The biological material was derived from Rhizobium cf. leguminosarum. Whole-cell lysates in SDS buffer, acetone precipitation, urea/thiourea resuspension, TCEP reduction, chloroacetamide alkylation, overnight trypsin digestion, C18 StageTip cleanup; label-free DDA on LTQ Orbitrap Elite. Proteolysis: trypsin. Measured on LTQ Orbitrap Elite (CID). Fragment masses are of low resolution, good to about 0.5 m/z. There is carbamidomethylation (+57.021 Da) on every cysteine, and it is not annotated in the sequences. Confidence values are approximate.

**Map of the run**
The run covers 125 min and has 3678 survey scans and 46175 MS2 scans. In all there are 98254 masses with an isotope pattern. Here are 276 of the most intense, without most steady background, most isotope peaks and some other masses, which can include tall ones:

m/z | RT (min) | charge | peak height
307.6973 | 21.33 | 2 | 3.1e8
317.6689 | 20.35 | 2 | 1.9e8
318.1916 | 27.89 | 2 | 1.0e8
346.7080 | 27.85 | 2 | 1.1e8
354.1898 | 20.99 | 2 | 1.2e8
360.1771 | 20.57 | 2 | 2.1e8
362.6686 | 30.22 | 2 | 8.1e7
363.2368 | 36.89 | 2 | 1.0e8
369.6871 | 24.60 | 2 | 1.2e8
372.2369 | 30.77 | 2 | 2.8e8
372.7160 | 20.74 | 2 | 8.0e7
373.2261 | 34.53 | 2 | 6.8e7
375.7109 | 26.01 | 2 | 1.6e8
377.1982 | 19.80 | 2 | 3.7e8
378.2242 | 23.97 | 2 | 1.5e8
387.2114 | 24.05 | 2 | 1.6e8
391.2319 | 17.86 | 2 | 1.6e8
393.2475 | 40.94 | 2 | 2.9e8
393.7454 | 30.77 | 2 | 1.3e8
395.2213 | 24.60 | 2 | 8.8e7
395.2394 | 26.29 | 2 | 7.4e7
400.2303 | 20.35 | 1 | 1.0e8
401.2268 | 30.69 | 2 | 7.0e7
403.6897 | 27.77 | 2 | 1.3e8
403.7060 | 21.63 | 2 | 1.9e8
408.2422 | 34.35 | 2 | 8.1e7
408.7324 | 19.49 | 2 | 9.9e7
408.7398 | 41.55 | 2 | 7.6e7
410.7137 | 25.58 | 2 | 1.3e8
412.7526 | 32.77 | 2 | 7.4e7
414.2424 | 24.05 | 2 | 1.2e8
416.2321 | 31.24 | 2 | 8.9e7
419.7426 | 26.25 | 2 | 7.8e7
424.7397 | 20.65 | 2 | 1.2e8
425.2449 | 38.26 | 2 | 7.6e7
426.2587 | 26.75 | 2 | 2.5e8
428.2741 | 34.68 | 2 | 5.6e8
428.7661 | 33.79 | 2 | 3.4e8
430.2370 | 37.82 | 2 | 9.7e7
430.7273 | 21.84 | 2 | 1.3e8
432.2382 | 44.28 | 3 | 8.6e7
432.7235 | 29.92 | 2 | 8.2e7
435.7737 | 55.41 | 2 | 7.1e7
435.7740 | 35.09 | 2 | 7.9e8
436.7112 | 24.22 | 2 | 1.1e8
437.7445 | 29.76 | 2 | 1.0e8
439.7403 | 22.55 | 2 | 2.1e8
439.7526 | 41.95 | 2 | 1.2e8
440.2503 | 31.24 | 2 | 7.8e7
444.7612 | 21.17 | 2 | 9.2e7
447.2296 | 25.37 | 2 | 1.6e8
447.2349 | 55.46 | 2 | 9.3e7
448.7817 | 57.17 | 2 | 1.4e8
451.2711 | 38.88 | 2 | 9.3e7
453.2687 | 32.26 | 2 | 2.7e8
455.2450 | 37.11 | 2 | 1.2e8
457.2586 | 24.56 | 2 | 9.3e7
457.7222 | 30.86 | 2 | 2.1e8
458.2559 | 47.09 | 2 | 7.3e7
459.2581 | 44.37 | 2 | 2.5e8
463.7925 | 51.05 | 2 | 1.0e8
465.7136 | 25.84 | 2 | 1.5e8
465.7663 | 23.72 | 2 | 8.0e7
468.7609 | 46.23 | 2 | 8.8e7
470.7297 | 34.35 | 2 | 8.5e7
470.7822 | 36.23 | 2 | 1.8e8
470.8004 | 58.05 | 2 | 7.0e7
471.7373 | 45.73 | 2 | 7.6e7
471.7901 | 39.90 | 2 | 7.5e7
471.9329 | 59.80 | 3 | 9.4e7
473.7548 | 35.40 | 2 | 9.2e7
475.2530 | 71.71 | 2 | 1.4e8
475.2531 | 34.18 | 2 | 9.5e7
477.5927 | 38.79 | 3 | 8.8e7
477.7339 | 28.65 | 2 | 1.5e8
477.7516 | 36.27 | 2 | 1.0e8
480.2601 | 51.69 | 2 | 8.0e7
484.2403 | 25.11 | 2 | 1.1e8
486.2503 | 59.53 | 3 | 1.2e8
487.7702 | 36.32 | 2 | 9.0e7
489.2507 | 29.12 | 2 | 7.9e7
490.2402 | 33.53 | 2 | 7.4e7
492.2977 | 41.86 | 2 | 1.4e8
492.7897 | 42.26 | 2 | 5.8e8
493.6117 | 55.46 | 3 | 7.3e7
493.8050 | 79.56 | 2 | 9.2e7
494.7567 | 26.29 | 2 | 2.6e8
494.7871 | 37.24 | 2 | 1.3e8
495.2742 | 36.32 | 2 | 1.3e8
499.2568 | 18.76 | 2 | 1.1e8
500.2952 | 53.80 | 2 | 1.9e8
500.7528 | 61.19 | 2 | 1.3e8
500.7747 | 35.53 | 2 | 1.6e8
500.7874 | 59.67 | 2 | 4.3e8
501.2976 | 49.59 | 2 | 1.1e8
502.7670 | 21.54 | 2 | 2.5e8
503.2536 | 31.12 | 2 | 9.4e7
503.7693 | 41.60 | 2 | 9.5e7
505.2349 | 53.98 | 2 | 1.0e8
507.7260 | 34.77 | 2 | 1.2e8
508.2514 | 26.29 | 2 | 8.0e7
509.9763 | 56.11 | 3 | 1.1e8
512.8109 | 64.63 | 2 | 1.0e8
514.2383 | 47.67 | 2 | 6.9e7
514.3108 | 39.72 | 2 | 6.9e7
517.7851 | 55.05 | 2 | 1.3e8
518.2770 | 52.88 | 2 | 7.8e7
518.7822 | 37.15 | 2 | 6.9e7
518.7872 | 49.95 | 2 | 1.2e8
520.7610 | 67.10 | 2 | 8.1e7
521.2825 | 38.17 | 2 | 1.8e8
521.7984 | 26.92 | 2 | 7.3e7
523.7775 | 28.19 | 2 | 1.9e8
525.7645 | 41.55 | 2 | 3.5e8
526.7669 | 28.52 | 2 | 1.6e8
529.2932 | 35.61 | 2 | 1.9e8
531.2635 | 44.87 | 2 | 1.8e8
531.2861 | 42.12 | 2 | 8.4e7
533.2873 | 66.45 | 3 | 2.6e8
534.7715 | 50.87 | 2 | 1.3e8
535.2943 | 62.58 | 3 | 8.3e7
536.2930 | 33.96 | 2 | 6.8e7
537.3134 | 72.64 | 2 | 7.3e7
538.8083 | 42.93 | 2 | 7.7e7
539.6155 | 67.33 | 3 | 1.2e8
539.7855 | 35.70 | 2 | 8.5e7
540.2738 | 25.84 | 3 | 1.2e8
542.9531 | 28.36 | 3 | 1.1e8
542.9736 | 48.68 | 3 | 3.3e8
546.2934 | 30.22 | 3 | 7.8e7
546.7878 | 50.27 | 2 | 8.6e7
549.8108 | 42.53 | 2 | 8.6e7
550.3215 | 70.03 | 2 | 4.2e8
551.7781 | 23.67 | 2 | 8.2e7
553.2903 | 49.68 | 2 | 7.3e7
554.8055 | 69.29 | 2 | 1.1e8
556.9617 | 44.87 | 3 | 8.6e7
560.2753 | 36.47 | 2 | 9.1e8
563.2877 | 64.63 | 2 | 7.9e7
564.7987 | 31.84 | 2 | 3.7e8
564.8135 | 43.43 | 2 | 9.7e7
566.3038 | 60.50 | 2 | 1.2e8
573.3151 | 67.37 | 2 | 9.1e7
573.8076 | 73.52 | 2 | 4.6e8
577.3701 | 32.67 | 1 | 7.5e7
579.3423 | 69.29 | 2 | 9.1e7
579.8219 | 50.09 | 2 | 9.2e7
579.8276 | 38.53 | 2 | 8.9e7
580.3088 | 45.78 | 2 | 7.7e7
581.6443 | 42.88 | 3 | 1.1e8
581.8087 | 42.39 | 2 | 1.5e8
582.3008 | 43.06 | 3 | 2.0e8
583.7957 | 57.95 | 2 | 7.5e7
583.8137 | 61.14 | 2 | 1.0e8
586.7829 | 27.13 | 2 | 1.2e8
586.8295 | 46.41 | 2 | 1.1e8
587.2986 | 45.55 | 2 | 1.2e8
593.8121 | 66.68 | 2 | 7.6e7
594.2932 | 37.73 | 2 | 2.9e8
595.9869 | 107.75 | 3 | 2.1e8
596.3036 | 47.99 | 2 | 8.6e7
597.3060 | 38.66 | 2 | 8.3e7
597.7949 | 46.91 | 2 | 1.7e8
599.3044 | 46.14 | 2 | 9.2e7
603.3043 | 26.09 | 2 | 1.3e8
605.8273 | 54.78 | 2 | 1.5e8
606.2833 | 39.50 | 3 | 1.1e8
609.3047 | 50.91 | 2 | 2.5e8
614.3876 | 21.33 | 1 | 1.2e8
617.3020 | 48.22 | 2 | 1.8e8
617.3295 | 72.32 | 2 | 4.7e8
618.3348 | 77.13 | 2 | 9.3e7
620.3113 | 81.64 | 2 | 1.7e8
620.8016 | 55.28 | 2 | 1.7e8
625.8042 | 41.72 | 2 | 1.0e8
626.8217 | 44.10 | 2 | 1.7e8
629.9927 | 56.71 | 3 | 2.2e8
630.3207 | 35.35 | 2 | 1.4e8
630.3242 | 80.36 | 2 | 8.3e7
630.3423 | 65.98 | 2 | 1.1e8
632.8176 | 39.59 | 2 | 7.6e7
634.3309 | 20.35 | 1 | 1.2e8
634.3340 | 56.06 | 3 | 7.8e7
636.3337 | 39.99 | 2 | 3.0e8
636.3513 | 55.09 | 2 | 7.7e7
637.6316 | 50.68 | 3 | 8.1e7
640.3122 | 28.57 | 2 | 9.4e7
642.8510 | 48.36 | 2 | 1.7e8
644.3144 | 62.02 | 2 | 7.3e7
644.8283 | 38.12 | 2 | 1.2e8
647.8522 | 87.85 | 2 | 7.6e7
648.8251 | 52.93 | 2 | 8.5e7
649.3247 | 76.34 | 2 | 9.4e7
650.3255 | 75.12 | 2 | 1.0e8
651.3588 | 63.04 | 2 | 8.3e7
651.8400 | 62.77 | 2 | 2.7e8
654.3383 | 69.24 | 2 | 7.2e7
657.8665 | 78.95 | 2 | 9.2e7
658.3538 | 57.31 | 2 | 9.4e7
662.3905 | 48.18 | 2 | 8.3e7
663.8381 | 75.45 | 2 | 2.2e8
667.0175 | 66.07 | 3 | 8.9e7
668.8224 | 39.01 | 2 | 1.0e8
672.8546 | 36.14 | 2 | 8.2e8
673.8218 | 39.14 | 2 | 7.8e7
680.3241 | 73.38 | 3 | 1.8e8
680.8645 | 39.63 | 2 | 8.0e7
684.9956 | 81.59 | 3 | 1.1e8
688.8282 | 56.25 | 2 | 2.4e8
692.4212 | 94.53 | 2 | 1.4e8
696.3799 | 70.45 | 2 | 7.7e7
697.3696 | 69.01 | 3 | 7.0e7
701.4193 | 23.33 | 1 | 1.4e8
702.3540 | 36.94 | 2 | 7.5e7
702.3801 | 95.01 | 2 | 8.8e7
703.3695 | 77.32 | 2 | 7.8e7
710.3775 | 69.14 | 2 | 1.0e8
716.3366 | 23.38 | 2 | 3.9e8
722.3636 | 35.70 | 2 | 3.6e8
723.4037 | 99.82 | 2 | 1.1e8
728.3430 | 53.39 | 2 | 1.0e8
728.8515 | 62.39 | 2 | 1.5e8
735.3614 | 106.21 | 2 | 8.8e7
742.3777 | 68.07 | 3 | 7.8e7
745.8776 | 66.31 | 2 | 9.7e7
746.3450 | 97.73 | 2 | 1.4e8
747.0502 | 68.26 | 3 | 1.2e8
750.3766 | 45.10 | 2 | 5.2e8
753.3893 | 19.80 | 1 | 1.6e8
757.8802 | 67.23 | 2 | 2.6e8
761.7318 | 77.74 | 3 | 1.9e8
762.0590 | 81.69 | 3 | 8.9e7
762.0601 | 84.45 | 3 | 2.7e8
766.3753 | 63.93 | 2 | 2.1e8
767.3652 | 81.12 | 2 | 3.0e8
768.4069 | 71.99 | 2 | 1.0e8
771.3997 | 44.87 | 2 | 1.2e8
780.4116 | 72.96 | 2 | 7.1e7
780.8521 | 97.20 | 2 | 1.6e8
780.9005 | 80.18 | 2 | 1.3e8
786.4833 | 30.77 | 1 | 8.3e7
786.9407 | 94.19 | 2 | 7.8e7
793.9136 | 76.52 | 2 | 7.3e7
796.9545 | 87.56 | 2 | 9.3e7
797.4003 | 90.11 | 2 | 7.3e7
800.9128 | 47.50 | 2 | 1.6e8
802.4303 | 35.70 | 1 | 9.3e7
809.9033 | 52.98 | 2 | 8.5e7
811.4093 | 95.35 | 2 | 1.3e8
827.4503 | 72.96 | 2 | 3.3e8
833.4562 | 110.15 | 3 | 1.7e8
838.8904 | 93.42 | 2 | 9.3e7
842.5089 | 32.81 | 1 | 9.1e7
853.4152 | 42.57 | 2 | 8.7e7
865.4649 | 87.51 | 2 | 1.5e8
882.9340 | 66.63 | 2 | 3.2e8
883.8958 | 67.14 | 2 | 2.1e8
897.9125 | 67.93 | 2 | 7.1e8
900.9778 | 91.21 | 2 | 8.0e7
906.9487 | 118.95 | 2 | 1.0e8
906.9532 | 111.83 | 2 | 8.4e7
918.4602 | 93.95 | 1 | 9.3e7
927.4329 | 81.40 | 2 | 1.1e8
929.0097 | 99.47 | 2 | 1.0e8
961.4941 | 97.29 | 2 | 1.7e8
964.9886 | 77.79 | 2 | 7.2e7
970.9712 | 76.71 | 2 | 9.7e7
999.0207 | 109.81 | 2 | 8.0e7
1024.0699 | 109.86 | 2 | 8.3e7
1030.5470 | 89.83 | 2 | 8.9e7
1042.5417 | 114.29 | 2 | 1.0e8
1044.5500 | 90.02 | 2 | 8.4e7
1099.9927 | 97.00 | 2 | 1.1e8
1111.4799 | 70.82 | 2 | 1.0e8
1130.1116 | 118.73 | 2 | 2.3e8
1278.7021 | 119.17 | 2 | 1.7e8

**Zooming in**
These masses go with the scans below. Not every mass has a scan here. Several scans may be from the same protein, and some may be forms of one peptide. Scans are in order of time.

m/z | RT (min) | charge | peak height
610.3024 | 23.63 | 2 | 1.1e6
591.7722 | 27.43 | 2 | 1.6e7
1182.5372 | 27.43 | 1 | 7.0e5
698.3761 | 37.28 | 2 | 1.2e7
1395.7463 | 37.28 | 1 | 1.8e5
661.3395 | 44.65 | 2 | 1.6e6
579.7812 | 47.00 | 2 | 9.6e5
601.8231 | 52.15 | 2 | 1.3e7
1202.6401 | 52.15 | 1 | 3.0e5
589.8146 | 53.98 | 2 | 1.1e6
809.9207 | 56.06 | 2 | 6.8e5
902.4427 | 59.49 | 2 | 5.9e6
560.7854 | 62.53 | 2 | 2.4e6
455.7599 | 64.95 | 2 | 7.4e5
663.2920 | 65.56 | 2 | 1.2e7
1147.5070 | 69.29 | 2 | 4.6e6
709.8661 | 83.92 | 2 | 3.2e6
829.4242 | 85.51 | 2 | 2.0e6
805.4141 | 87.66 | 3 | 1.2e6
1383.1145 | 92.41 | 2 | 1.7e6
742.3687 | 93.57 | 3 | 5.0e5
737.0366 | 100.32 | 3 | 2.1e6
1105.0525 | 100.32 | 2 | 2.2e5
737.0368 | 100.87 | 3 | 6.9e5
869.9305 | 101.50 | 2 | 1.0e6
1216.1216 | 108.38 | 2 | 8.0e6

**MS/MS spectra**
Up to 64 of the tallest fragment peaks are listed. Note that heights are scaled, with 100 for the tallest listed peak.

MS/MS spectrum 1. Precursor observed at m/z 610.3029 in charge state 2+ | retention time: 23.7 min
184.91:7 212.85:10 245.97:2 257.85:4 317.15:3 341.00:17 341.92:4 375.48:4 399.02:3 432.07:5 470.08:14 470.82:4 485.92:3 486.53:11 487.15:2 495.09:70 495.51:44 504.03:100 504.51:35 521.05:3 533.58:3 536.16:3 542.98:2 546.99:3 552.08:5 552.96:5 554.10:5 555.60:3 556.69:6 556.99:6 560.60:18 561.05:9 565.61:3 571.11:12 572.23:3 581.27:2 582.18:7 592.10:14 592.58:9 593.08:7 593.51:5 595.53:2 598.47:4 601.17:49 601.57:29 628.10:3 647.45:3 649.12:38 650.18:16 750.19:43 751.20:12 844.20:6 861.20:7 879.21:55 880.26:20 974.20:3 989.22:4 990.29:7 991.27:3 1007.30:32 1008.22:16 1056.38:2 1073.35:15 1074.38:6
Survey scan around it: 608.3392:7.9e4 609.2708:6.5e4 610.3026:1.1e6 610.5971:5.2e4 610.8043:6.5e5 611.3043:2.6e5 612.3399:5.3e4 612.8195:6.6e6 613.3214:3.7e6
Best candidate: VLQETGCDAVK (0.99)
Peaks accounted for: {"y2": 245.97, "y3": 317.15, "y4": 432.07, "y5": 592.10, "y6": 649.12, "y7": 750.19, "y7++": 375.48, "y8": 879.21, "y9": 1007.30, "y9++": 504.03, "y10++": 560.60, "b2": 212.85, "b3": 341.00, "b4": 470.08, "b5": 571.11, "b6": 628.10, "b9": 974.20, "b10": 1073.35, "y8-H2O": 861.20, "y9-H2O": 989.22, "y9-NH3": 990.29, "y9-H2O++": 495.09, "b10-NH3": 1056.38, "a2": 184.91, "p-H2O++": 601.17, "b5 M+1": 572.23, "y6 M+1": 650.18, "y7 M+1": 751.20, "y8 M+1": 880.26, "y9-NH3 M+1": 991.27, "y9 M+1": 1008.22, "b10 M+1": 1074.38}

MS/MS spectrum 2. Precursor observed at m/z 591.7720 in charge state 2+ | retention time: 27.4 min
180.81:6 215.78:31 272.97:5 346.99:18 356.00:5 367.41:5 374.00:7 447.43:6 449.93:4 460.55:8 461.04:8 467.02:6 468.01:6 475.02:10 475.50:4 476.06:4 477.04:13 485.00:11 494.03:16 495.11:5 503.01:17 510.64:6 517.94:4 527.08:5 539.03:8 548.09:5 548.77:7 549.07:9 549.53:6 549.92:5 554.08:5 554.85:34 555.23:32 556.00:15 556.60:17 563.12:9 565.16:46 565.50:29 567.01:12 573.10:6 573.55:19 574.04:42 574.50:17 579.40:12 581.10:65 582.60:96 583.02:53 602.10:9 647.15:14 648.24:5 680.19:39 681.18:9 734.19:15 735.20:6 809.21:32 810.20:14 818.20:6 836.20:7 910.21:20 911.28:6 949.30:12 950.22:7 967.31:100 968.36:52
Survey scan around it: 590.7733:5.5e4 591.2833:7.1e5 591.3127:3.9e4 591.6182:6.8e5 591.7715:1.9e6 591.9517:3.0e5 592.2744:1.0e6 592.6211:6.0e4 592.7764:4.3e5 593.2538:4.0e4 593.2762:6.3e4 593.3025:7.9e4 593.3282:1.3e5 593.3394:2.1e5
Best candidate: SQGTEVSFGDR (0.99)
Peaks accounted for: {"y3": 346.99, "y4": 494.03, "y5": 581.10, "y6": 680.19, "y7": 809.21, "y8": 910.21, "y9": 967.31, "y10++": 548.09, "b4": 374.00, "b5": 503.01, "b6": 602.10, "b8": 836.20, "y4-NH3": 477.04, "y5-H2O": 563.12, "y9-H2O": 949.30, "b4-H2O": 356.00, "b5-H2O": 485.00, "b8-H2O": 818.20, "a5 or y9-H2O++": 475.02, "p-H2O++": 582.60, "y4 M+1": 495.11, "y6 M+1": 681.18, "y7 M+1": 810.20, "y8 M+1": 911.28, "y9 M+1": 968.36}

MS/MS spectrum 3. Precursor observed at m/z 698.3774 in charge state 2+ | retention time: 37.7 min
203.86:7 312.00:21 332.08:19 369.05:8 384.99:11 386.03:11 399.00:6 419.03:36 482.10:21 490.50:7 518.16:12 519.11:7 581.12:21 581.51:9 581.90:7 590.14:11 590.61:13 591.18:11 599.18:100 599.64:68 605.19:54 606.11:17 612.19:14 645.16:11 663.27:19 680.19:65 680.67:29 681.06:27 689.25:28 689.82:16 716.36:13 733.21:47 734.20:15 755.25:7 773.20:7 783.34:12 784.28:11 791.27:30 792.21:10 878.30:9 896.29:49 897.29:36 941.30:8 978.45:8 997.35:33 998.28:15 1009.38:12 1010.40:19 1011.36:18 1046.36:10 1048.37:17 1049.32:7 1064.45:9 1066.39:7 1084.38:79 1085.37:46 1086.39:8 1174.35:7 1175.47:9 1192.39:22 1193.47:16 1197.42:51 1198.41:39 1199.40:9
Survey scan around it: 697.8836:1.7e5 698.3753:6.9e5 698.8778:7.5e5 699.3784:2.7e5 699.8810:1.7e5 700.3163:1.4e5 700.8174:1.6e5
Best candidate: VVISTYQSVSGAGK (0.99)
Peaks accounted for: {"y2": 203.86, "y4": 332.08, "y5": 419.03, "y6": 518.16, "y7": 605.19, "y8": 733.21, "y9": 896.29, "y10": 997.35, "y11": 1084.38, "y12": 1197.42, "y12++": 599.18, "b3": 312.00, "b4": 399.00, "b6": 663.27, "b7": 791.27, "b8": 878.30, "b10": 1064.45, "b12": 1192.39, "y11-H2O": 1066.39, "b5-H2O": 482.10, "b6-H2O": 645.16, "b7-H2O": 773.20, "b10-H2O": 1046.36, "b12-H2O": 1174.35, "b12-NH3": 1175.47, "p-H2O++": 689.25, "y7 M+1": 606.11, "y8 M+1": 734.20, "b7 M+1": 792.21, "y9 M+1": 897.29, "y10 M+1": 998.28, "y11 M+1": 1085.37, "b12 M+1": 1193.47, "y12 M+1": 1198.41}

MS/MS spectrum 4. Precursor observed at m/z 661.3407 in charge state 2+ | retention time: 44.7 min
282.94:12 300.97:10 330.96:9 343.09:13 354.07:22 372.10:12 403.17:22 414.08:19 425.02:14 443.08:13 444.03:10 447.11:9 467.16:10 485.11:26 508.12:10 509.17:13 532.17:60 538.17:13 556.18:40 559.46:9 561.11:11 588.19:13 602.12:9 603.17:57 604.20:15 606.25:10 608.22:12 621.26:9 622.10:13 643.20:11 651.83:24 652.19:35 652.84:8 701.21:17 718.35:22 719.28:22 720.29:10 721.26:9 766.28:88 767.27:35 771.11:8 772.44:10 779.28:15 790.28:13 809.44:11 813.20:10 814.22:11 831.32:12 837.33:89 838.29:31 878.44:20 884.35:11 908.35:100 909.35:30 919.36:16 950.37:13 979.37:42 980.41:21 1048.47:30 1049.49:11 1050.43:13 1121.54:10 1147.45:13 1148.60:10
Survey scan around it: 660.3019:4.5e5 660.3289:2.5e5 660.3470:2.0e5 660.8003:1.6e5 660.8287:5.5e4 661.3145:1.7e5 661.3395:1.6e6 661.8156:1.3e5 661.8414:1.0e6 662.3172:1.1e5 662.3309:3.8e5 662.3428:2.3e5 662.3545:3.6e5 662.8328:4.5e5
Best candidate: ISAAAAAYAEEVR (0.99)
Peaks accounted for: {"y3": 403.17, "y4": 532.17, "y5": 603.17, "y6": 766.28, "y7": 837.33, "y8": 908.35, "y9": 979.37, "y10": 1050.43, "y11": 1121.54, "b4": 343.09, "b5": 414.08, "b6": 485.11, "b7": 556.18, "b9": 790.28, "b10": 919.36, "b11": 1048.47, "b12": 1147.45, "b6-H2O": 467.16, "b7-H2O": 538.17, "b8-H2O": 701.21, "p-H2O++": 652.19, "y5 M+1": 604.20, "y6 M+1": 767.27, "y7 M+1": 838.29, "y8 M+1": 909.35, "y9 M+1": 980.41, "b11 M+1": 1049.49, "b12 M+1": 1148.60}

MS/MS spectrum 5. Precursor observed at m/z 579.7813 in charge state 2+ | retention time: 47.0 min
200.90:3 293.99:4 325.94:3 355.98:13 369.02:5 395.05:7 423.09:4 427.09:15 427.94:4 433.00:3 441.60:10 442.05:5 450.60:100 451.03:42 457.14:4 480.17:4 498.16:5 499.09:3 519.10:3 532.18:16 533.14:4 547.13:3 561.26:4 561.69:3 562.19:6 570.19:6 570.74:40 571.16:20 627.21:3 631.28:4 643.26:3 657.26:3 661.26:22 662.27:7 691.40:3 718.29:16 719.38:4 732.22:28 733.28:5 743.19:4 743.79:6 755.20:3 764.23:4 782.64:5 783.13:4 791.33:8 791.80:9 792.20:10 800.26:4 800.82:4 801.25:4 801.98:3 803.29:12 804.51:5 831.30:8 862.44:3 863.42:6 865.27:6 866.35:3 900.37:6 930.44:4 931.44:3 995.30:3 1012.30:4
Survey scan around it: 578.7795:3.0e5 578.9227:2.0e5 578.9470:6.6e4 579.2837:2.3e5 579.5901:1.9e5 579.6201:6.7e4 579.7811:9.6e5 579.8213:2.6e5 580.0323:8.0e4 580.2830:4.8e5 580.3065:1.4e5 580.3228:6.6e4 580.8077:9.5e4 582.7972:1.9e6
Best candidate: [Gln->pyro-Glu]-QFPAAEHTFK (0.99)
Peaks accounted for: {"y2": 293.99, "y3": 395.05, "y4": 532.18, "y5": 661.26, "y6": 732.22, "y7": 803.29, "y8": 900.37, "y8++": 450.60, "b3": 355.98, "b4": 427.09, "b5": 498.16, "b6": 627.21, "b7": 764.23, "b8": 865.27, "b9": 1012.30, "y5-H2O": 643.26, "y8-H2O++": 441.60, "b5-H2O": 480.17, "b9-NH3": 995.30, "p-H2O++": 570.74, "b4 M+1": 427.94, "y4 M+1": 533.14, "y5 M+1": 662.27, "y6 M+1": 733.28, "b8 M+1": 866.35}

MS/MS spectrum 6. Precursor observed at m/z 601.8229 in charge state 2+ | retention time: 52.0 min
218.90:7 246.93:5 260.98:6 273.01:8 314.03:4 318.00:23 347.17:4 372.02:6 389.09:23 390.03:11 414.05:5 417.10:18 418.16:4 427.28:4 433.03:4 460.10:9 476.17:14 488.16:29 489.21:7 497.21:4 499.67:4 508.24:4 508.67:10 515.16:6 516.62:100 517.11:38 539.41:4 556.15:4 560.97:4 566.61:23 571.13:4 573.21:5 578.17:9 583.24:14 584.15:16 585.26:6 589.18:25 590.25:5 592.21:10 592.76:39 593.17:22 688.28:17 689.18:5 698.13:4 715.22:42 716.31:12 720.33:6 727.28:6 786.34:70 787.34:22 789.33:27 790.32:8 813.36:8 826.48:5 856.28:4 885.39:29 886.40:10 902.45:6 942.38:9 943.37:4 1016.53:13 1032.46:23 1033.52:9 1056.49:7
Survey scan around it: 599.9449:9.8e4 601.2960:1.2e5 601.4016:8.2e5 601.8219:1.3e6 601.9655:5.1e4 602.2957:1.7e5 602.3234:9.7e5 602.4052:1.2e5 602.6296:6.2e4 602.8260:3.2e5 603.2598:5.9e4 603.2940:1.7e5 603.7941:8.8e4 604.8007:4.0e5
Best candidate: AVFVADPIENK (0.95)
Peaks accounted for: {"y2": 260.98, "y6": 715.22, "y7": 786.34, "y8": 885.39, "y9": 1032.46, "y9++": 516.62, "b3": 318.00, "b4": 417.10, "b5": 488.16, "b8": 813.36, "b9": 942.38, "b10": 1056.49, "y3-H2O": 372.02, "y5-NH3": 583.24, "y6-NH3": 698.13, "a4": 389.09, "p-H2O++": 592.76, "b4 M+1": 418.16, "b5 M+1": 489.21, "y6 M+1": 716.31, "y7 M+1": 787.34, "y8 M+1": 886.40, "b9 M+1": 943.37, "y9 M+1": 1033.52}

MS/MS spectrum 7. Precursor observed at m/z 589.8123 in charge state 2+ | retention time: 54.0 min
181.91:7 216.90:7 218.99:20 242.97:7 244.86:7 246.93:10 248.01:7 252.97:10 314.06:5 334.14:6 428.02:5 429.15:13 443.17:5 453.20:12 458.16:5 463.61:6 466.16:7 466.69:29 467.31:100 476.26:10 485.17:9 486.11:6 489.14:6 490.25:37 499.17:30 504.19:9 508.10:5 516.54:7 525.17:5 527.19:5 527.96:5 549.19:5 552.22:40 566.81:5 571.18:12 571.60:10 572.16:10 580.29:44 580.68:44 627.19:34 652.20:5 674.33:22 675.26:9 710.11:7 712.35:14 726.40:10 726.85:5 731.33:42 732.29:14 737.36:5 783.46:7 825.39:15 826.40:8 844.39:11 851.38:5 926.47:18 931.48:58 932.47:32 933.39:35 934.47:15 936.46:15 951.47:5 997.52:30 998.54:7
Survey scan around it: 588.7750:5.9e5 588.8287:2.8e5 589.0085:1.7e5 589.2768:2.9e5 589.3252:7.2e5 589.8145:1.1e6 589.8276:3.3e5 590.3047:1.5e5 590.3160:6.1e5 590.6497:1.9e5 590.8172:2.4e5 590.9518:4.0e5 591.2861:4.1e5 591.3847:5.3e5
Best candidate: GGKPIVCLTAY (0.99)
Peaks accounted for: {"y1": 181.91, "y2": 252.97, "y4": 467.31, "y5": 627.19, "y6": 726.40, "y8": 936.46, "b3": 242.97, "b5": 453.20, "b6": 552.22, "b7": 712.35, "b8": 825.39, "b9": 926.47, "b10": 997.52, "b10++": 499.17, "p-H2O++": 580.68, "b8 M+1": 826.40, "b10 M+1": 998.54}

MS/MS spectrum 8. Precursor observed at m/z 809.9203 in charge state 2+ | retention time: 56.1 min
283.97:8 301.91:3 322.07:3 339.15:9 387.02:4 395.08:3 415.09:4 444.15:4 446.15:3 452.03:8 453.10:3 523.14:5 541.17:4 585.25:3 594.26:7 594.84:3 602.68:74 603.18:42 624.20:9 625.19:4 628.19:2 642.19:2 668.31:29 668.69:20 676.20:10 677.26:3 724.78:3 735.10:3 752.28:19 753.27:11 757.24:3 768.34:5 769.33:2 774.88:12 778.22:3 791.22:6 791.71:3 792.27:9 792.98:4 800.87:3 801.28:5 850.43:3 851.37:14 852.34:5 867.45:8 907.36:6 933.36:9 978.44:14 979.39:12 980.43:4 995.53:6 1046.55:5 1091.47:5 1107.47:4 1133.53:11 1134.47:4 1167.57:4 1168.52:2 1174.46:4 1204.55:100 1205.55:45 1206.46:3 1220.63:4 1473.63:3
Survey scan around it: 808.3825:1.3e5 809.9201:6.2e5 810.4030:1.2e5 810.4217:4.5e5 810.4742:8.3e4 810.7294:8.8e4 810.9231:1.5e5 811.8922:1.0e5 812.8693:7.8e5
Best candidate: IGLMPQQVQTAGGYR (0.99)
Peaks accounted for: {"y3": 395.08, "y4": 452.03, "y5": 523.14, "y6": 624.20, "y7": 752.28, "y8": 851.37, "y9": 979.39, "y10": 1107.47, "y11": 1204.55, "y11++": 602.68, "y12++": 668.31, "y13++": 724.78, "b3": 283.97, "b4": 415.09, "b7": 768.34, "b8": 867.45, "b9": 995.53, "b11": 1167.57, "b8-NH3": 850.43, "b9-NH3": 978.44, "p-H2O++": 800.87, "y6 M+1": 625.19, "y7 M+1": 753.27, "b7 M+1": 769.33, "y8 M+1": 852.34, "y9 M+1": 980.43, "b11 M+1": 1168.52, "y11 M+1": 1205.55}

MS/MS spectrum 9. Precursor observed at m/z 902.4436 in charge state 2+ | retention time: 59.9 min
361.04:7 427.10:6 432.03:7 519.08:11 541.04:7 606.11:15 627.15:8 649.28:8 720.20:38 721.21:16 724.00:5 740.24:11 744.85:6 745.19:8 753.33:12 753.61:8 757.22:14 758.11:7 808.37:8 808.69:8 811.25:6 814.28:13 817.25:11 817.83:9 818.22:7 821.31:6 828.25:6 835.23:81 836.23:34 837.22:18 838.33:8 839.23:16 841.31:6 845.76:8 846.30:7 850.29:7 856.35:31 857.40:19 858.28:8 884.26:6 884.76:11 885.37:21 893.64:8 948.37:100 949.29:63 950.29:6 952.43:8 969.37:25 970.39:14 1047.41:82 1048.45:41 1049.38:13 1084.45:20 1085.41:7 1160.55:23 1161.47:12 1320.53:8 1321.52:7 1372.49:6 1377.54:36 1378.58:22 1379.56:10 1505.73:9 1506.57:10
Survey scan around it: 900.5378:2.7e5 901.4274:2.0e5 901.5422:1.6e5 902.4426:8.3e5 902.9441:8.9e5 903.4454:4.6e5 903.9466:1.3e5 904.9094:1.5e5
Best candidate: IGQQGCIVIDNSSAWR (0.99)
Peaks accounted for: {"y2": 361.04, "y3": 432.03, "y4": 519.08, "y5": 606.11, "y6": 720.20, "y7": 835.23, "y8": 948.37, "y9": 1047.41, "y10": 1160.55, "y11": 1320.53, "y12": 1377.54, "y13": 1505.73, "y13++": 753.33, "y14++": 817.83, "y15++": 845.76, "b4": 427.10, "b7": 757.22, "b8": 856.35, "b9": 969.37, "b10": 1084.45, "b13": 1372.49, "y14-H2O++": 808.37, "b6-NH3": 627.15, "b7-NH3": 740.24, "b8-NH3": 839.23, "b9-NH3": 952.43, "a8": 828.25, "y6 M+1": 721.21, "b7 M+1": 758.11, "y7 M+1": 836.23, "b8 M+1": 857.40, "y8 M+1": 949.29, "b9 M+1": 970.39, "y9 M+1": 1048.45, "b10 M+1": 1085.41, "y10 M+1": 1161.47, "y11 M+1": 1321.52, "y12 M+1": 1378.58, "y13 M+1": 1506.57}

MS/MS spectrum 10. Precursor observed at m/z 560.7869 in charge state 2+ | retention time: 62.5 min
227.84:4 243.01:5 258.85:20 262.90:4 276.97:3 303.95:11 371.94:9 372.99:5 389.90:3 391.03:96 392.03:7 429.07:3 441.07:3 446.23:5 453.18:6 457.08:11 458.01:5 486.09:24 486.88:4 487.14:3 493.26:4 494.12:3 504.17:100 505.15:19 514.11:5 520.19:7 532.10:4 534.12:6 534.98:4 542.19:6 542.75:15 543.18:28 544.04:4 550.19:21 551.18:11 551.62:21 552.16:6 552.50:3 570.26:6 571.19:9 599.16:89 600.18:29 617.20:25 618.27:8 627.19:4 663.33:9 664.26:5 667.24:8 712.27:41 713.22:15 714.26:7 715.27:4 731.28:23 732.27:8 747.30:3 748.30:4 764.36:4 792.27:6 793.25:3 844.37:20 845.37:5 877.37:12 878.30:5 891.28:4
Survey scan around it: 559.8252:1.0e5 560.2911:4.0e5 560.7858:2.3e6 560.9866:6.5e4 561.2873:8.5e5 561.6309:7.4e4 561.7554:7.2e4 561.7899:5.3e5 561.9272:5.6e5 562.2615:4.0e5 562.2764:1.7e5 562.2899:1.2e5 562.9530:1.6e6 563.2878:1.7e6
Best candidate: EM[Oxidation]LNILSER (0.98)
Peaks accounted for: {"y2": 303.95, "y3": 391.03, "y4": 504.17, "y6": 731.28, "y7": 844.37, "b2": 276.97, "b2-H2O": 258.85, "b3-H2O": 371.94, "b4-H2O": 486.09, "b5-H2O": 599.16, "b6-H2O": 712.27, "b5 or y5": 617.20, "p-H2O++": 551.62, "y3 M+1": 392.03, "y4 M+1": 505.15, "y6 M+1": 732.27, "y7 M+1": 845.37}

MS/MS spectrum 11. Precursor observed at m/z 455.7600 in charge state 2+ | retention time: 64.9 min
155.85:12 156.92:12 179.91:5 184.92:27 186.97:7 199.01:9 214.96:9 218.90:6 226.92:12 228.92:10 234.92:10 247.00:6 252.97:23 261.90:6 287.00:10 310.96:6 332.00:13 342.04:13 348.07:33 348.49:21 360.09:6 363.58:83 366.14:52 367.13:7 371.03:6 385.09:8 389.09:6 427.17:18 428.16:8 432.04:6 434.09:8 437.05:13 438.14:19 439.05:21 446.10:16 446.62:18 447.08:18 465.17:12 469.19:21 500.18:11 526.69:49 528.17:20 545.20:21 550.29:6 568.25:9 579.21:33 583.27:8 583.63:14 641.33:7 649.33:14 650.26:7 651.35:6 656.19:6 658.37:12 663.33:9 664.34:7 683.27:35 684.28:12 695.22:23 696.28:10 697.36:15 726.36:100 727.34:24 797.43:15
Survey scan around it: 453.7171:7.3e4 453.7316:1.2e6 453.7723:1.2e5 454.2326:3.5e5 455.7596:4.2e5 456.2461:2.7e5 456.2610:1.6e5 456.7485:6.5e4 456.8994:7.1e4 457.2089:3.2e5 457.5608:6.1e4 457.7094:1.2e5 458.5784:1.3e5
Best candidate: IAFNVIPH (0.99)
Peaks accounted for: {"y1": 155.85, "y2": 252.97, "y3": 366.14, "y4": 465.17, "y5": 579.21, "y6": 726.36, "y6++": 363.58, "y7": 797.43, "b2": 184.92, "b3": 332.00, "b4": 446.10, "b5": 545.20, "b6": 658.37, "y2-H2O": 234.92, "y3-H2O": 348.07, "b5-NH3": 528.17, "b6-NH3": 641.33, "p-H2O++": 446.62, "y3 M+1": 367.13, "y6 M+1": 727.34}

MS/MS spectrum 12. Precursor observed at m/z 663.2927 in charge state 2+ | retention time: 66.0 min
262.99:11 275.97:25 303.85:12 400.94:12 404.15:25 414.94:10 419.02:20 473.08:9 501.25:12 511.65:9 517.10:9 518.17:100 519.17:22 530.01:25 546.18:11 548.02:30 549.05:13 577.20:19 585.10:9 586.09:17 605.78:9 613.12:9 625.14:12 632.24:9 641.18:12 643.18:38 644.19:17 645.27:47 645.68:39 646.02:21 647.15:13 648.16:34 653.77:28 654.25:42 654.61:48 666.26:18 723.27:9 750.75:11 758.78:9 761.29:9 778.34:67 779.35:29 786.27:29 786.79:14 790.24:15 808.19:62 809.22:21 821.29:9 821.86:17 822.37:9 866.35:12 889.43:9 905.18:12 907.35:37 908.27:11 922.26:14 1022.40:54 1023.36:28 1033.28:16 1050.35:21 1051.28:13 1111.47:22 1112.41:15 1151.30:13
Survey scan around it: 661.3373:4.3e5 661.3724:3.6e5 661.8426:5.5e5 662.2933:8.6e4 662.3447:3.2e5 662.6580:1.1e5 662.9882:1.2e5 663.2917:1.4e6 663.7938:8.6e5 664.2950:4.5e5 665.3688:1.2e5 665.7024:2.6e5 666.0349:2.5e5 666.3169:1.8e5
Best candidate: DGMDELFNQTR (0.99)
Peaks accounted for: {"y3": 404.15, "y4": 518.17, "y6": 778.34, "y7": 907.35, "y8": 1022.40, "y8++": 511.65, "y9++": 577.20, "y10++": 605.78, "b4": 419.02, "b5": 548.02, "b7": 808.19, "b8": 922.26, "b9": 1050.35, "b10": 1151.30, "y6-NH3": 761.29, "b4-H2O": 400.94, "b5-H2O": 530.01, "b6-H2O": 643.18, "b7-H2O": 790.24, "b9-NH3": 1033.28, "a3": 275.97, "p-H2O++": 654.61, "y4 M+1": 519.17, "b5 M+1": 549.05, "b6-H2O M+1": 644.19, "y6 M+1": 779.35, "b7 M+1": 809.22, "y7 M+1": 908.27, "y8 M+1": 1023.36, "b9 M+1": 1051.28}

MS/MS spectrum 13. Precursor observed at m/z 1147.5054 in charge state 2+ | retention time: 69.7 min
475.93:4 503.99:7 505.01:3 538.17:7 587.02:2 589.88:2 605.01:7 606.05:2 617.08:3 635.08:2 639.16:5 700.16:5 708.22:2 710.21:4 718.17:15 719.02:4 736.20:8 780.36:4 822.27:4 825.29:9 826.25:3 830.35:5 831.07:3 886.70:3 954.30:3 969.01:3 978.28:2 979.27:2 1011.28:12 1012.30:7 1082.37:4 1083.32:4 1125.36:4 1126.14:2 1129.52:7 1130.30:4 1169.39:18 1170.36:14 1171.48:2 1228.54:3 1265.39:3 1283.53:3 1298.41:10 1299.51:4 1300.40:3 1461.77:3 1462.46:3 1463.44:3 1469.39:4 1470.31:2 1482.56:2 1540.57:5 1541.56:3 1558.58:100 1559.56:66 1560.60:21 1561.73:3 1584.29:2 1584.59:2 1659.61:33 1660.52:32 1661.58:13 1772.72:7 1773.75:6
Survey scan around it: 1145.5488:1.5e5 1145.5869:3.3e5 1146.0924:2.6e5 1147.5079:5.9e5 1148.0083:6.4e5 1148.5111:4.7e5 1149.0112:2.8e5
Best candidate: EDGGYITPYESAGEDATYISR (0.99)
Peaks accounted for: {"y4": 538.17, "y5": 639.16, "y6": 710.21, "y7": 825.29, "y8": 954.30, "y9": 1011.28, "y10": 1082.37, "y11": 1169.39, "y12": 1298.41, "y14": 1558.58, "y15": 1659.61, "y15++": 830.35, "y16": 1772.72, "b6": 635.08, "b7": 736.20, "b10": 1125.36, "b12": 1283.53, "b14": 1469.39, "b15": 1584.59, "y14-H2O": 1540.57, "b5-H2O": 503.99, "b6-H2O": 617.08, "b7-H2O": 718.17, "b9-H2O": 978.28, "b12-H2O": 1265.39, "a7": 708.22, "b7-H2O M+1": 719.02, "y7 M+1": 826.25, "y9 M+1": 1012.30, "y10 M+1": 1083.32, "y11 M+1": 1170.36, "y12 M+1": 1299.51, "b14 M+1": 1470.31, "y14 M+1": 1559.56, "y15 M+1": 1660.52, "y16 M+1": 1773.75}

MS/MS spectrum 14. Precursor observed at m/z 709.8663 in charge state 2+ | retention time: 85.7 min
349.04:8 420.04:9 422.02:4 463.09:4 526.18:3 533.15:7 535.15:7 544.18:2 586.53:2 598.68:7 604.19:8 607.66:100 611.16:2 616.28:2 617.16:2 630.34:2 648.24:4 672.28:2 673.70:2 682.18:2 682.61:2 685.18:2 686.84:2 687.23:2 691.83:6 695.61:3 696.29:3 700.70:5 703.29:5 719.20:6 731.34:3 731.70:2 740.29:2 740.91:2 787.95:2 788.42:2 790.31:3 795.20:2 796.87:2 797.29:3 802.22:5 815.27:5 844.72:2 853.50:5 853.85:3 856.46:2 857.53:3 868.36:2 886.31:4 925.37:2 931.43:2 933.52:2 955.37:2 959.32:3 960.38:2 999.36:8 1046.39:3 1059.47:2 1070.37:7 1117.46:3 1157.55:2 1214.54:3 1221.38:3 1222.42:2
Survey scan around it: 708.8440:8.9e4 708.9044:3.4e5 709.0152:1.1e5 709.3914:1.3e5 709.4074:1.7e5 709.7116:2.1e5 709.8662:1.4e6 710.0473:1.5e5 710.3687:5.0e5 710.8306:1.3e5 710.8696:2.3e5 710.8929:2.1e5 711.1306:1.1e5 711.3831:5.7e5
Best candidate: GFPADEVVALASSR (0.99)
Peaks accounted for: {"y3": 349.04, "y4": 420.04, "y5": 533.15, "y6": 604.19, "y7": 703.29, "y9": 931.43, "y10": 1046.39, "y11": 1117.46, "y12": 1214.54, "y12++": 607.66, "b6": 617.16, "b8": 815.27, "b9": 886.31, "b10": 999.36, "b11": 1070.37, "b8-H2O": 797.29, "b9-H2O": 868.36, "p-H2O++": 700.70}

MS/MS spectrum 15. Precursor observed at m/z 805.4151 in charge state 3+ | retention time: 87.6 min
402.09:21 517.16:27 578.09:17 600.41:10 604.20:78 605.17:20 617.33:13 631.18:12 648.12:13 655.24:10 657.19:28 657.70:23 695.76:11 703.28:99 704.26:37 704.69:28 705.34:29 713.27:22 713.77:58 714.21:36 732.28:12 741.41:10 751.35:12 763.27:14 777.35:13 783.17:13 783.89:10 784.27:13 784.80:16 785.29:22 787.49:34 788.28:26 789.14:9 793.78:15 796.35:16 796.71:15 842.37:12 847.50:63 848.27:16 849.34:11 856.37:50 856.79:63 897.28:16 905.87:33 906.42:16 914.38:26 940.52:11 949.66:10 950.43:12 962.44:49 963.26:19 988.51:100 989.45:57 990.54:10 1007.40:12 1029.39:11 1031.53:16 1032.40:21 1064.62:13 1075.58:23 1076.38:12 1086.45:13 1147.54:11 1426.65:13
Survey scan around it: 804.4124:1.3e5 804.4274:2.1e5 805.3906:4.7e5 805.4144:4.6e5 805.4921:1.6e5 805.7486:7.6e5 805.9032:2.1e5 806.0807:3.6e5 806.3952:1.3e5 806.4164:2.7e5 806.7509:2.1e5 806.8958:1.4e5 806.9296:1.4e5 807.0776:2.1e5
Best candidate: IREDATVEN[Deamidated]GLNIWVVSDNLR (0.95)
Peaks accounted for: {"y3": 402.09, "y4": 517.16, "y5": 604.20, "y6": 703.28, "y8": 988.51, "b7": 785.29, "b8": 914.38, "b9": 1029.39, "b10": 1086.45, "b11++": 600.41, "b12++": 657.19, "b13": 1426.65, "b13++": 713.77, "b15++": 856.79, "b16++": 905.87, "b17++": 949.66, "b18++": 1007.40, "b15-H2O++": 847.50, "b17-H2O++": 940.52, "y5 M+1": 605.17, "y6 M+1": 704.26, "y8 M+1": 989.45}

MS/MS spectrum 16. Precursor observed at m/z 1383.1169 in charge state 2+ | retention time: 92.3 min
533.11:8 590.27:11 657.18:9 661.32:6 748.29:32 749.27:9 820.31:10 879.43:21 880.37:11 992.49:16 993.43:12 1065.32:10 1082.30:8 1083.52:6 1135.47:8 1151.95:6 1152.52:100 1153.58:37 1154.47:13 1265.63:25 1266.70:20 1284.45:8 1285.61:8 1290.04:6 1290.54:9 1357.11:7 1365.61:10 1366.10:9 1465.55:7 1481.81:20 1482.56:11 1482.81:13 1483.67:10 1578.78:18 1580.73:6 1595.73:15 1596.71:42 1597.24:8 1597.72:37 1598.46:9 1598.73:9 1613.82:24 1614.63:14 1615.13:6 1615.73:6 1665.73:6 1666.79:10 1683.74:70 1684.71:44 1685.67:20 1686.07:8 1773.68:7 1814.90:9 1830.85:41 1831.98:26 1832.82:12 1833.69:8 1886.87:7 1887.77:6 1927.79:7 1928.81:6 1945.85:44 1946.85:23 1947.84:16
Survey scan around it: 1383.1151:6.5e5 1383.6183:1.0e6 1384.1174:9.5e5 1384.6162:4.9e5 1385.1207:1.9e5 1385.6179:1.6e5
Best candidate: VSNLENYDFSDTDICLMSAGGEISK (0.99)
Peaks accounted for: {"y6": 590.27, "y7": 661.32, "y8": 748.29, "y9": 879.43, "y10": 992.49, "y11": 1152.52, "y12": 1265.63, "y14": 1481.81, "y15": 1596.71, "y16": 1683.74, "y17": 1830.85, "y18": 1945.85, "y23++": 1290.54, "b6": 657.18, "b7": 820.31, "b11": 1284.45, "b14": 1613.82, "b15": 1773.68, "b16": 1886.87, "y11-NH3": 1135.47, "y15-H2O": 1578.78, "y16-H2O": 1665.73, "y16-NH3": 1666.79, "y18-H2O": 1927.79, "b9-NH3": 1065.32, "b13-H2O": 1482.56, "b14-H2O": 1595.73, "y8 M+1": 749.27, "y9 M+1": 880.37, "y10 M+1": 993.43, "y11 M+1": 1153.58, "y12 M+1": 1266.70, "b11 M+1": 1285.61, "b14 M+1": 1614.63, "y16 M+1": 1684.71, "y17 M+1": 1831.98, "b16 M+1": 1887.77, "y18 M+1": 1946.85}

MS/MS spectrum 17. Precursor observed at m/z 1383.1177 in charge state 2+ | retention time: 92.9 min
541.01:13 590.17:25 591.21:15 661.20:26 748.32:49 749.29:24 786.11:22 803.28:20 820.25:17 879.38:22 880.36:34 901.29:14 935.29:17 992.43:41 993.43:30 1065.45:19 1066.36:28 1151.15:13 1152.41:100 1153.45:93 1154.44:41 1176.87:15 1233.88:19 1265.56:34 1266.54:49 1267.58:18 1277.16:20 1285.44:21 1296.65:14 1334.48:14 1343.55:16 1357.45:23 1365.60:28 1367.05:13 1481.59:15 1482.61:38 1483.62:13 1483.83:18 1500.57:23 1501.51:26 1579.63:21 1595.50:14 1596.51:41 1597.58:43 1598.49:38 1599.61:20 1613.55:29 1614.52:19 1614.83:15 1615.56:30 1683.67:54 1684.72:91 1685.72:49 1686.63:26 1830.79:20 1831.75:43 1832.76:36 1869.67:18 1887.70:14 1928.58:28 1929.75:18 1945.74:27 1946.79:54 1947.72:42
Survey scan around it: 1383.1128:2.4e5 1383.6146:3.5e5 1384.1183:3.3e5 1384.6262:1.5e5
The same precursor as scan 16. Recurring here: scan 16's y9, y10, y12, y14, y15, y16, y17 and y18.
Best candidate: VSNLENYDFSDTDICLMSAGGEISK (0.99)
Peaks accounted for: {"y6": 590.17, "y7": 661.20, "y8": 748.32, "y9": 879.38, "y10": 992.43, "y12": 1265.56, "y14": 1481.59, "y15": 1596.51, "y16": 1683.67, "y17": 1830.79, "y18": 1945.74, "b7": 820.25, "b8": 935.29, "b13": 1500.57, "b14": 1613.55, "y15-NH3": 1579.63, "b7-NH3": 803.28, "b9-NH3": 1065.45, "b11-H2O": 1266.54, "b13-H2O": 1482.61, "b16-NH3": 1869.67, "y11 or b10-NH3": 1152.41, "y8 M+1": 749.29, "y10 M+1": 993.43, "b11-H2O M+1": 1267.58, "b13-H2O M+1": 1483.62, "b13 M+1": 1501.51, "y15 M+1": 1597.58, "b14 M+1": 1614.52}

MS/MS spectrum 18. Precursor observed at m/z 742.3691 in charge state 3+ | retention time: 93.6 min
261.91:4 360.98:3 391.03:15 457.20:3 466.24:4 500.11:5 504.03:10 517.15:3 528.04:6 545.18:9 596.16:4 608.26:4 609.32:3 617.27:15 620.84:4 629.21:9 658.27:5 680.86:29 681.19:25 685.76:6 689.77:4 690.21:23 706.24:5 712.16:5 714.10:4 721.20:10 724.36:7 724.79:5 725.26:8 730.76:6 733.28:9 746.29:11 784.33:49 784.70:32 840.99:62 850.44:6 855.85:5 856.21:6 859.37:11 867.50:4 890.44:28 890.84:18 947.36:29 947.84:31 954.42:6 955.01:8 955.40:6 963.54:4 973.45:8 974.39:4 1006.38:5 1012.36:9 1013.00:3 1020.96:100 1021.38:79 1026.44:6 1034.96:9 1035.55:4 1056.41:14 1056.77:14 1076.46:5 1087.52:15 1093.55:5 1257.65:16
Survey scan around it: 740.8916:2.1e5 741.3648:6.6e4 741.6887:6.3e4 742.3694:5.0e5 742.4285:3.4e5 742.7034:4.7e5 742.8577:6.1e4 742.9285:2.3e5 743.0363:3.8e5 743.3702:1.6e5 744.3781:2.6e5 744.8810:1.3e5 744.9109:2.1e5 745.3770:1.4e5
Best candidate: IAFNVIPHIDVFM[Oxidation]EDGYTK (0.99)
Peaks accounted for: {"y6": 712.16, "y7": 859.37, "y8": 1006.38, "y13++": 784.33, "y14++": 840.99, "y15++": 890.44, "y16++": 947.84, "y17++": 1020.96, "y17+++": 681.19, "y18++": 1056.77, "b5": 545.18, "y9-H2O": 1087.52}

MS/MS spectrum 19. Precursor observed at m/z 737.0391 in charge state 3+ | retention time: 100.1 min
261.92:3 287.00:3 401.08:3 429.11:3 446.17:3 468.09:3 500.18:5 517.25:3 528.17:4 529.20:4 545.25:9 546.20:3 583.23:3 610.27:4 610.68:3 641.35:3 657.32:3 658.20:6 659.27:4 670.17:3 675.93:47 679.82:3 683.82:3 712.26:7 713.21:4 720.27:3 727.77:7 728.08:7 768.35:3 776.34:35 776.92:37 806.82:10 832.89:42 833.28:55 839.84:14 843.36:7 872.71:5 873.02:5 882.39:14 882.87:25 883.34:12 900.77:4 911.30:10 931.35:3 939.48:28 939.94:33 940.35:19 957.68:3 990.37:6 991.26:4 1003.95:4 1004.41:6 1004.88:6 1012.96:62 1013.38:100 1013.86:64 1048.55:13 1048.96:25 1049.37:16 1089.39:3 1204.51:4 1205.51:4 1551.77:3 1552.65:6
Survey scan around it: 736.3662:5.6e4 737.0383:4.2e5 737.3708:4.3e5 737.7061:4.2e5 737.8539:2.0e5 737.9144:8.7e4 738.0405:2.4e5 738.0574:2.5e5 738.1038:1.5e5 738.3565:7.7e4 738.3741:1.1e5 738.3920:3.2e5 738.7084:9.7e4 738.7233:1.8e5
Compared with scan 18, this peptide measures about 15.99 Da lighter. The peaks in common include scan 18's y6. Moved by the same mass, divided by the ion's charge: scan 18's y7 to 843.36, y8 to 990.37, y13++ to 776.34, y14++ to 833.28, y15++ to 882.87.
Best candidate: IAFNVIPHIDVFMEDGYTK (0.99)
Peaks accounted for: {"y4": 468.09, "y5": 583.23, "y6": 712.26, "y7": 843.36, "y8": 990.37, "y9": 1089.39, "y10": 1204.51, "y12++": 728.08, "y13": 1551.77, "y13++": 776.34, "y14++": 833.28, "y15++": 882.87, "y16++": 939.94, "y17++": 1013.38, "y17+++": 675.93, "y18++": 1048.96, "b4": 446.17, "b6": 658.20, "b11++": 610.27, "b12++": 683.82, "b4-NH3": 429.11, "b5-NH3": 528.17, "b6-NH3": 641.35, "b5 or y9++": 545.25, "y6 M+1": 713.21, "y8 M+1": 991.26}

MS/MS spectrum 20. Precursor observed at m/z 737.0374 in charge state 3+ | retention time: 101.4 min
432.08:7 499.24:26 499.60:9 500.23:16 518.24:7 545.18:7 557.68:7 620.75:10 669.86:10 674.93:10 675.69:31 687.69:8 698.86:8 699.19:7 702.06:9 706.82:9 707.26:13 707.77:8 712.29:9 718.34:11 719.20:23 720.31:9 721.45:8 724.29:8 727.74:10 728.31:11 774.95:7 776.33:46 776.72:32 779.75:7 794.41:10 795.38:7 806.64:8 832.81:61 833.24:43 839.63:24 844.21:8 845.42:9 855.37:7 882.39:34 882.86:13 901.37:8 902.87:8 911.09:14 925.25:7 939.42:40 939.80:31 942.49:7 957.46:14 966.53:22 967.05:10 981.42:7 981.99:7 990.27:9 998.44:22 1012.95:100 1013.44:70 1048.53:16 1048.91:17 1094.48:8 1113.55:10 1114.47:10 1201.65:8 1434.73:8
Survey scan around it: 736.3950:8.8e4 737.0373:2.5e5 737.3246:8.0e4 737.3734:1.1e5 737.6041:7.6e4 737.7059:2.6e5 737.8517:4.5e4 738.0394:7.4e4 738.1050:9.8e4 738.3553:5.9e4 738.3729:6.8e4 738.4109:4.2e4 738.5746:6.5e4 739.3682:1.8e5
The same precursor as scan 19. Shared peaks include scan 19's y8, y12++, y13++, y14++, y15++, y17++, y17+++ and y18++.
Best candidate: IAFNVIPHIDVFMEDGYTK (0.99)
Peaks accounted for: {"y6": 712.29, "y8": 990.27, "y12++": 728.31, "y13++": 776.33, "y13+++": 518.24, "y14++": 832.81, "y15++": 882.39, "y16++": 939.42, "y17++": 1012.95, "y17+++": 675.69, "y18++": 1048.91, "b17++": 981.42, "b11-H2O": 1201.65, "b12-H2O++": 674.93}

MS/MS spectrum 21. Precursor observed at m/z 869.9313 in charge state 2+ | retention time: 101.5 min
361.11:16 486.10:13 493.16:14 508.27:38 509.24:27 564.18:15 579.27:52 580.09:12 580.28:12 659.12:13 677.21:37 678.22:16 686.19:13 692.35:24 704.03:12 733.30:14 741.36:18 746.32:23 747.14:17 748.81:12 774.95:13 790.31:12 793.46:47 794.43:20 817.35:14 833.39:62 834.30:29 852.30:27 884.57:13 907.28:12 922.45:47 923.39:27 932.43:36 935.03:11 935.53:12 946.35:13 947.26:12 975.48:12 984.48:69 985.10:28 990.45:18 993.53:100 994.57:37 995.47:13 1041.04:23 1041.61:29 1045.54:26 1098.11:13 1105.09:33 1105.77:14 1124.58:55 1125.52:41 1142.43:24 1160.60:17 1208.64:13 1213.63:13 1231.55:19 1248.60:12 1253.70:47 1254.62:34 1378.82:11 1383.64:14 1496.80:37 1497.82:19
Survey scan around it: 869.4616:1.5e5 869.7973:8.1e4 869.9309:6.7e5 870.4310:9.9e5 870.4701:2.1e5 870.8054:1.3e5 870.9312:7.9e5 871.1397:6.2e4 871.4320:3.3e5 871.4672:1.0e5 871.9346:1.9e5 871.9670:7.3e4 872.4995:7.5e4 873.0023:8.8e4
Best candidate: LEGGEEMAETIAFLTK (0.99)
Peaks accounted for: {"y3": 361.11, "y4": 508.27, "y5": 579.27, "y6": 692.35, "y7": 793.46, "y8": 922.45, "y9": 993.53, "y10": 1124.58, "y11": 1253.70, "y14": 1496.80, "y14++": 748.81, "b5": 486.10, "b7": 746.32, "b8": 817.35, "b9": 946.35, "b11": 1160.60, "b12": 1231.55, "y9-H2O": 975.48, "b11-H2O": 1142.43, "y5 M+1": 580.09, "y7 M+1": 794.43, "y8 M+1": 923.39, "y9 M+1": 994.57, "y10 M+1": 1125.52, "y11 M+1": 1254.62, "y14 M+1": 1497.82}

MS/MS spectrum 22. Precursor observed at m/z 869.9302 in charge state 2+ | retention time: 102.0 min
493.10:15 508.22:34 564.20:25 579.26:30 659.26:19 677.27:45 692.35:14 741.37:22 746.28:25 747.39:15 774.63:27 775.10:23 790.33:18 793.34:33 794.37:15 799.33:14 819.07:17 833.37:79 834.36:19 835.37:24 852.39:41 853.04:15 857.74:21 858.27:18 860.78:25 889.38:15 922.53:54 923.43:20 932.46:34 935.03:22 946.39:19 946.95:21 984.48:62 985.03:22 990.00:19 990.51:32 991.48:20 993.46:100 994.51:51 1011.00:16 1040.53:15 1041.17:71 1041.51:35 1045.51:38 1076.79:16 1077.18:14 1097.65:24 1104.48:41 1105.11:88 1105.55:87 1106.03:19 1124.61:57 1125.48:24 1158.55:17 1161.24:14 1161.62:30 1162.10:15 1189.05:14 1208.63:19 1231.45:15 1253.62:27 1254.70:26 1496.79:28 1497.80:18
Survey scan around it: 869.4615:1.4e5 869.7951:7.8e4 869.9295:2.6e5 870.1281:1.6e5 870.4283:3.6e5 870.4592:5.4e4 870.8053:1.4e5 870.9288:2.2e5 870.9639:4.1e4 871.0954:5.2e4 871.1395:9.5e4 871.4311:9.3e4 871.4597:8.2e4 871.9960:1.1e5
The same precursor as scan 21. Shared peaks include that scan's y5, y6, y7, y8, y9, y10, y11 and y14.
Best candidate: LEGGEEMAETIAFLTK (0.99)
Peaks accounted for: {"y4": 508.22, "y5": 579.26, "y6": 692.35, "y7": 793.34, "y8": 922.53, "y9": 993.46, "y10": 1124.61, "y11": 1253.62, "y14": 1496.79, "b7": 746.28, "b9": 946.39, "b12": 1231.45, "b8-H2O": 799.33, "p-H2O++": 860.78, "b7 M+1": 747.39, "y7 M+1": 794.37, "y8 M+1": 923.43, "y9 M+1": 994.51, "y10 M+1": 1125.48, "y11 M+1": 1254.70, "y14 M+1": 1497.80}

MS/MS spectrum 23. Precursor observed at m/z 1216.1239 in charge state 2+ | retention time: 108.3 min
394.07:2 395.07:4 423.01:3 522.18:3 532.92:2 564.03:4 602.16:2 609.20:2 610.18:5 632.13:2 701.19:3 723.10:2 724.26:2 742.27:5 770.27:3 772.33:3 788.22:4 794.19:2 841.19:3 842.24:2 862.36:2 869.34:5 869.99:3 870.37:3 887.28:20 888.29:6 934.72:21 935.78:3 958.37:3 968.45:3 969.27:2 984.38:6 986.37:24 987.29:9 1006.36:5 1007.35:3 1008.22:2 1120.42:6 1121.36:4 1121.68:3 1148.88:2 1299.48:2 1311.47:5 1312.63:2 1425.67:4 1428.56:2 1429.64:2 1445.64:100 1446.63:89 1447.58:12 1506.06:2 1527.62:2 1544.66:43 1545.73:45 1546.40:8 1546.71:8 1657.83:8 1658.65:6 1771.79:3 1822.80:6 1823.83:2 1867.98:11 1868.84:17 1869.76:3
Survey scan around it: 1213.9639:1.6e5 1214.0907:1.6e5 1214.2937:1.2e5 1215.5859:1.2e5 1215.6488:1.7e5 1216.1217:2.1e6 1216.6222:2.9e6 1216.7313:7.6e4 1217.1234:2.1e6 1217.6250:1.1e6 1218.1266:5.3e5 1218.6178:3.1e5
Best candidate: YDADVPLIVPEVNPDAISQFTK (0.99)
Peaks accounted for: {"y3": 395.07, "y5": 610.18, "y7": 794.19, "y9": 1006.36, "y10": 1120.42, "y13": 1445.64, "y14": 1544.66, "y15": 1657.83, "y17": 1867.98, "y17++": 934.72, "b5": 564.03, "b8": 887.28, "b9": 986.37, "b12": 1311.47, "b13": 1425.67, "y13-NH3": 1428.56, "y14-NH3": 1527.62, "b8-H2O": 869.34, "b9-H2O": 968.45, "a9": 958.37, "b8 M+1": 888.29, "b9-H2O M+1": 969.27, "b9 M+1": 987.29, "y9 M+1": 1007.35, "y10 M+1": 1121.36, "b12 M+1": 1312.63, "y13-NH3 M+1": 1429.64, "y13 M+1": 1446.63, "y14 M+1": 1545.73, "y15 M+1": 1658.65}

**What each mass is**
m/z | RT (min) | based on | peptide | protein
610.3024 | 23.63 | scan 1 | VLQETGCDAVK | panB
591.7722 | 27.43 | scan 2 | SQGTEVSFGDR | asd
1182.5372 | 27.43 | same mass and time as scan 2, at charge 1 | SQGTEVSFGDR | asd
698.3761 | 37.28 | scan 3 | VVISTYQSVSGAGK | asd
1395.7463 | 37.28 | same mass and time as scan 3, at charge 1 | VVISTYQSVSGAGK | asd
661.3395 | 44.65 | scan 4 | ISAAAAAYAEEVR | panB
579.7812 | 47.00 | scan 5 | [Gln->pyro-Glu]-QFPAAEHTFK | panB
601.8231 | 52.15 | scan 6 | AVFVADPIENK | asd
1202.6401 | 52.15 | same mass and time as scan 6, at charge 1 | AVFVADPIENK | asd
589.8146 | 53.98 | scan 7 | GGKPIVCLTAY | panB
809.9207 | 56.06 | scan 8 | IGLMPQQVQTAGGYR | panB
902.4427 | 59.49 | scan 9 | IGQQGCIVIDNSSAWR | asd
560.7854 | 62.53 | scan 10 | EM[Oxidation]LNILSER | asd
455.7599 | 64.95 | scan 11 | IAFNVIPH | asd
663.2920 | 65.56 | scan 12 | DGMDELFNQTR | asd
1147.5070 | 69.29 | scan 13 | EDGGYITPYESAGEDATYISR | asd
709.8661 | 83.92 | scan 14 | GFPADEVVALASSR | asd
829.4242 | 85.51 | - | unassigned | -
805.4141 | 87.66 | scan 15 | IREDATVEN[Deamidated]GLNIWVVSDNLR | asd
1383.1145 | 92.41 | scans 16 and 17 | VSNLENYDFSDTDICLMSAGGEISK | asd
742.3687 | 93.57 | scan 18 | IAFNVIPHIDVFM[Oxidation]EDGYTK | asd
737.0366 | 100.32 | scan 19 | IAFNVIPHIDVFMEDGYTK | asd
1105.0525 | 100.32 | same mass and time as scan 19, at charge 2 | IAFNVIPHIDVFMEDGYTK | asd
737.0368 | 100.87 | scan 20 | IAFNVIPHIDVFMEDGYTK | asd
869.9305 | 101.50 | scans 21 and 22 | LEGGEEMAETIAFLTK | panB
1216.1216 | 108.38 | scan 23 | YDADVPLIVPEVNPDAISQFTK | asd

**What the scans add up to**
- Scans 1, 4, 5, 7, 8, 21 and 22: 6 peptides of 3-methyl-2-oxobutanoate hydroxymethyltransferase (panB, A0AAJ1ABZ3, Rhizobium leguminosarum). These scans cover residues 20-30, 108-134, 143-157, 246-258 and 261-270 of its 273 residues.
- Scans 2, 3, 6, 9, 10, 11, 12, 13, 14, 15, 16, 17, 18, 19, 20 and 23: 13 peptides of Aspartate-semialdehyde dehydrogenase (asd, A0A7Y2R1W1, Rhizobium laguerreae). These scans cover residues 17-50, 54-78, 84-121, 151-186, 192-210 and 276-317 of its 344 residues.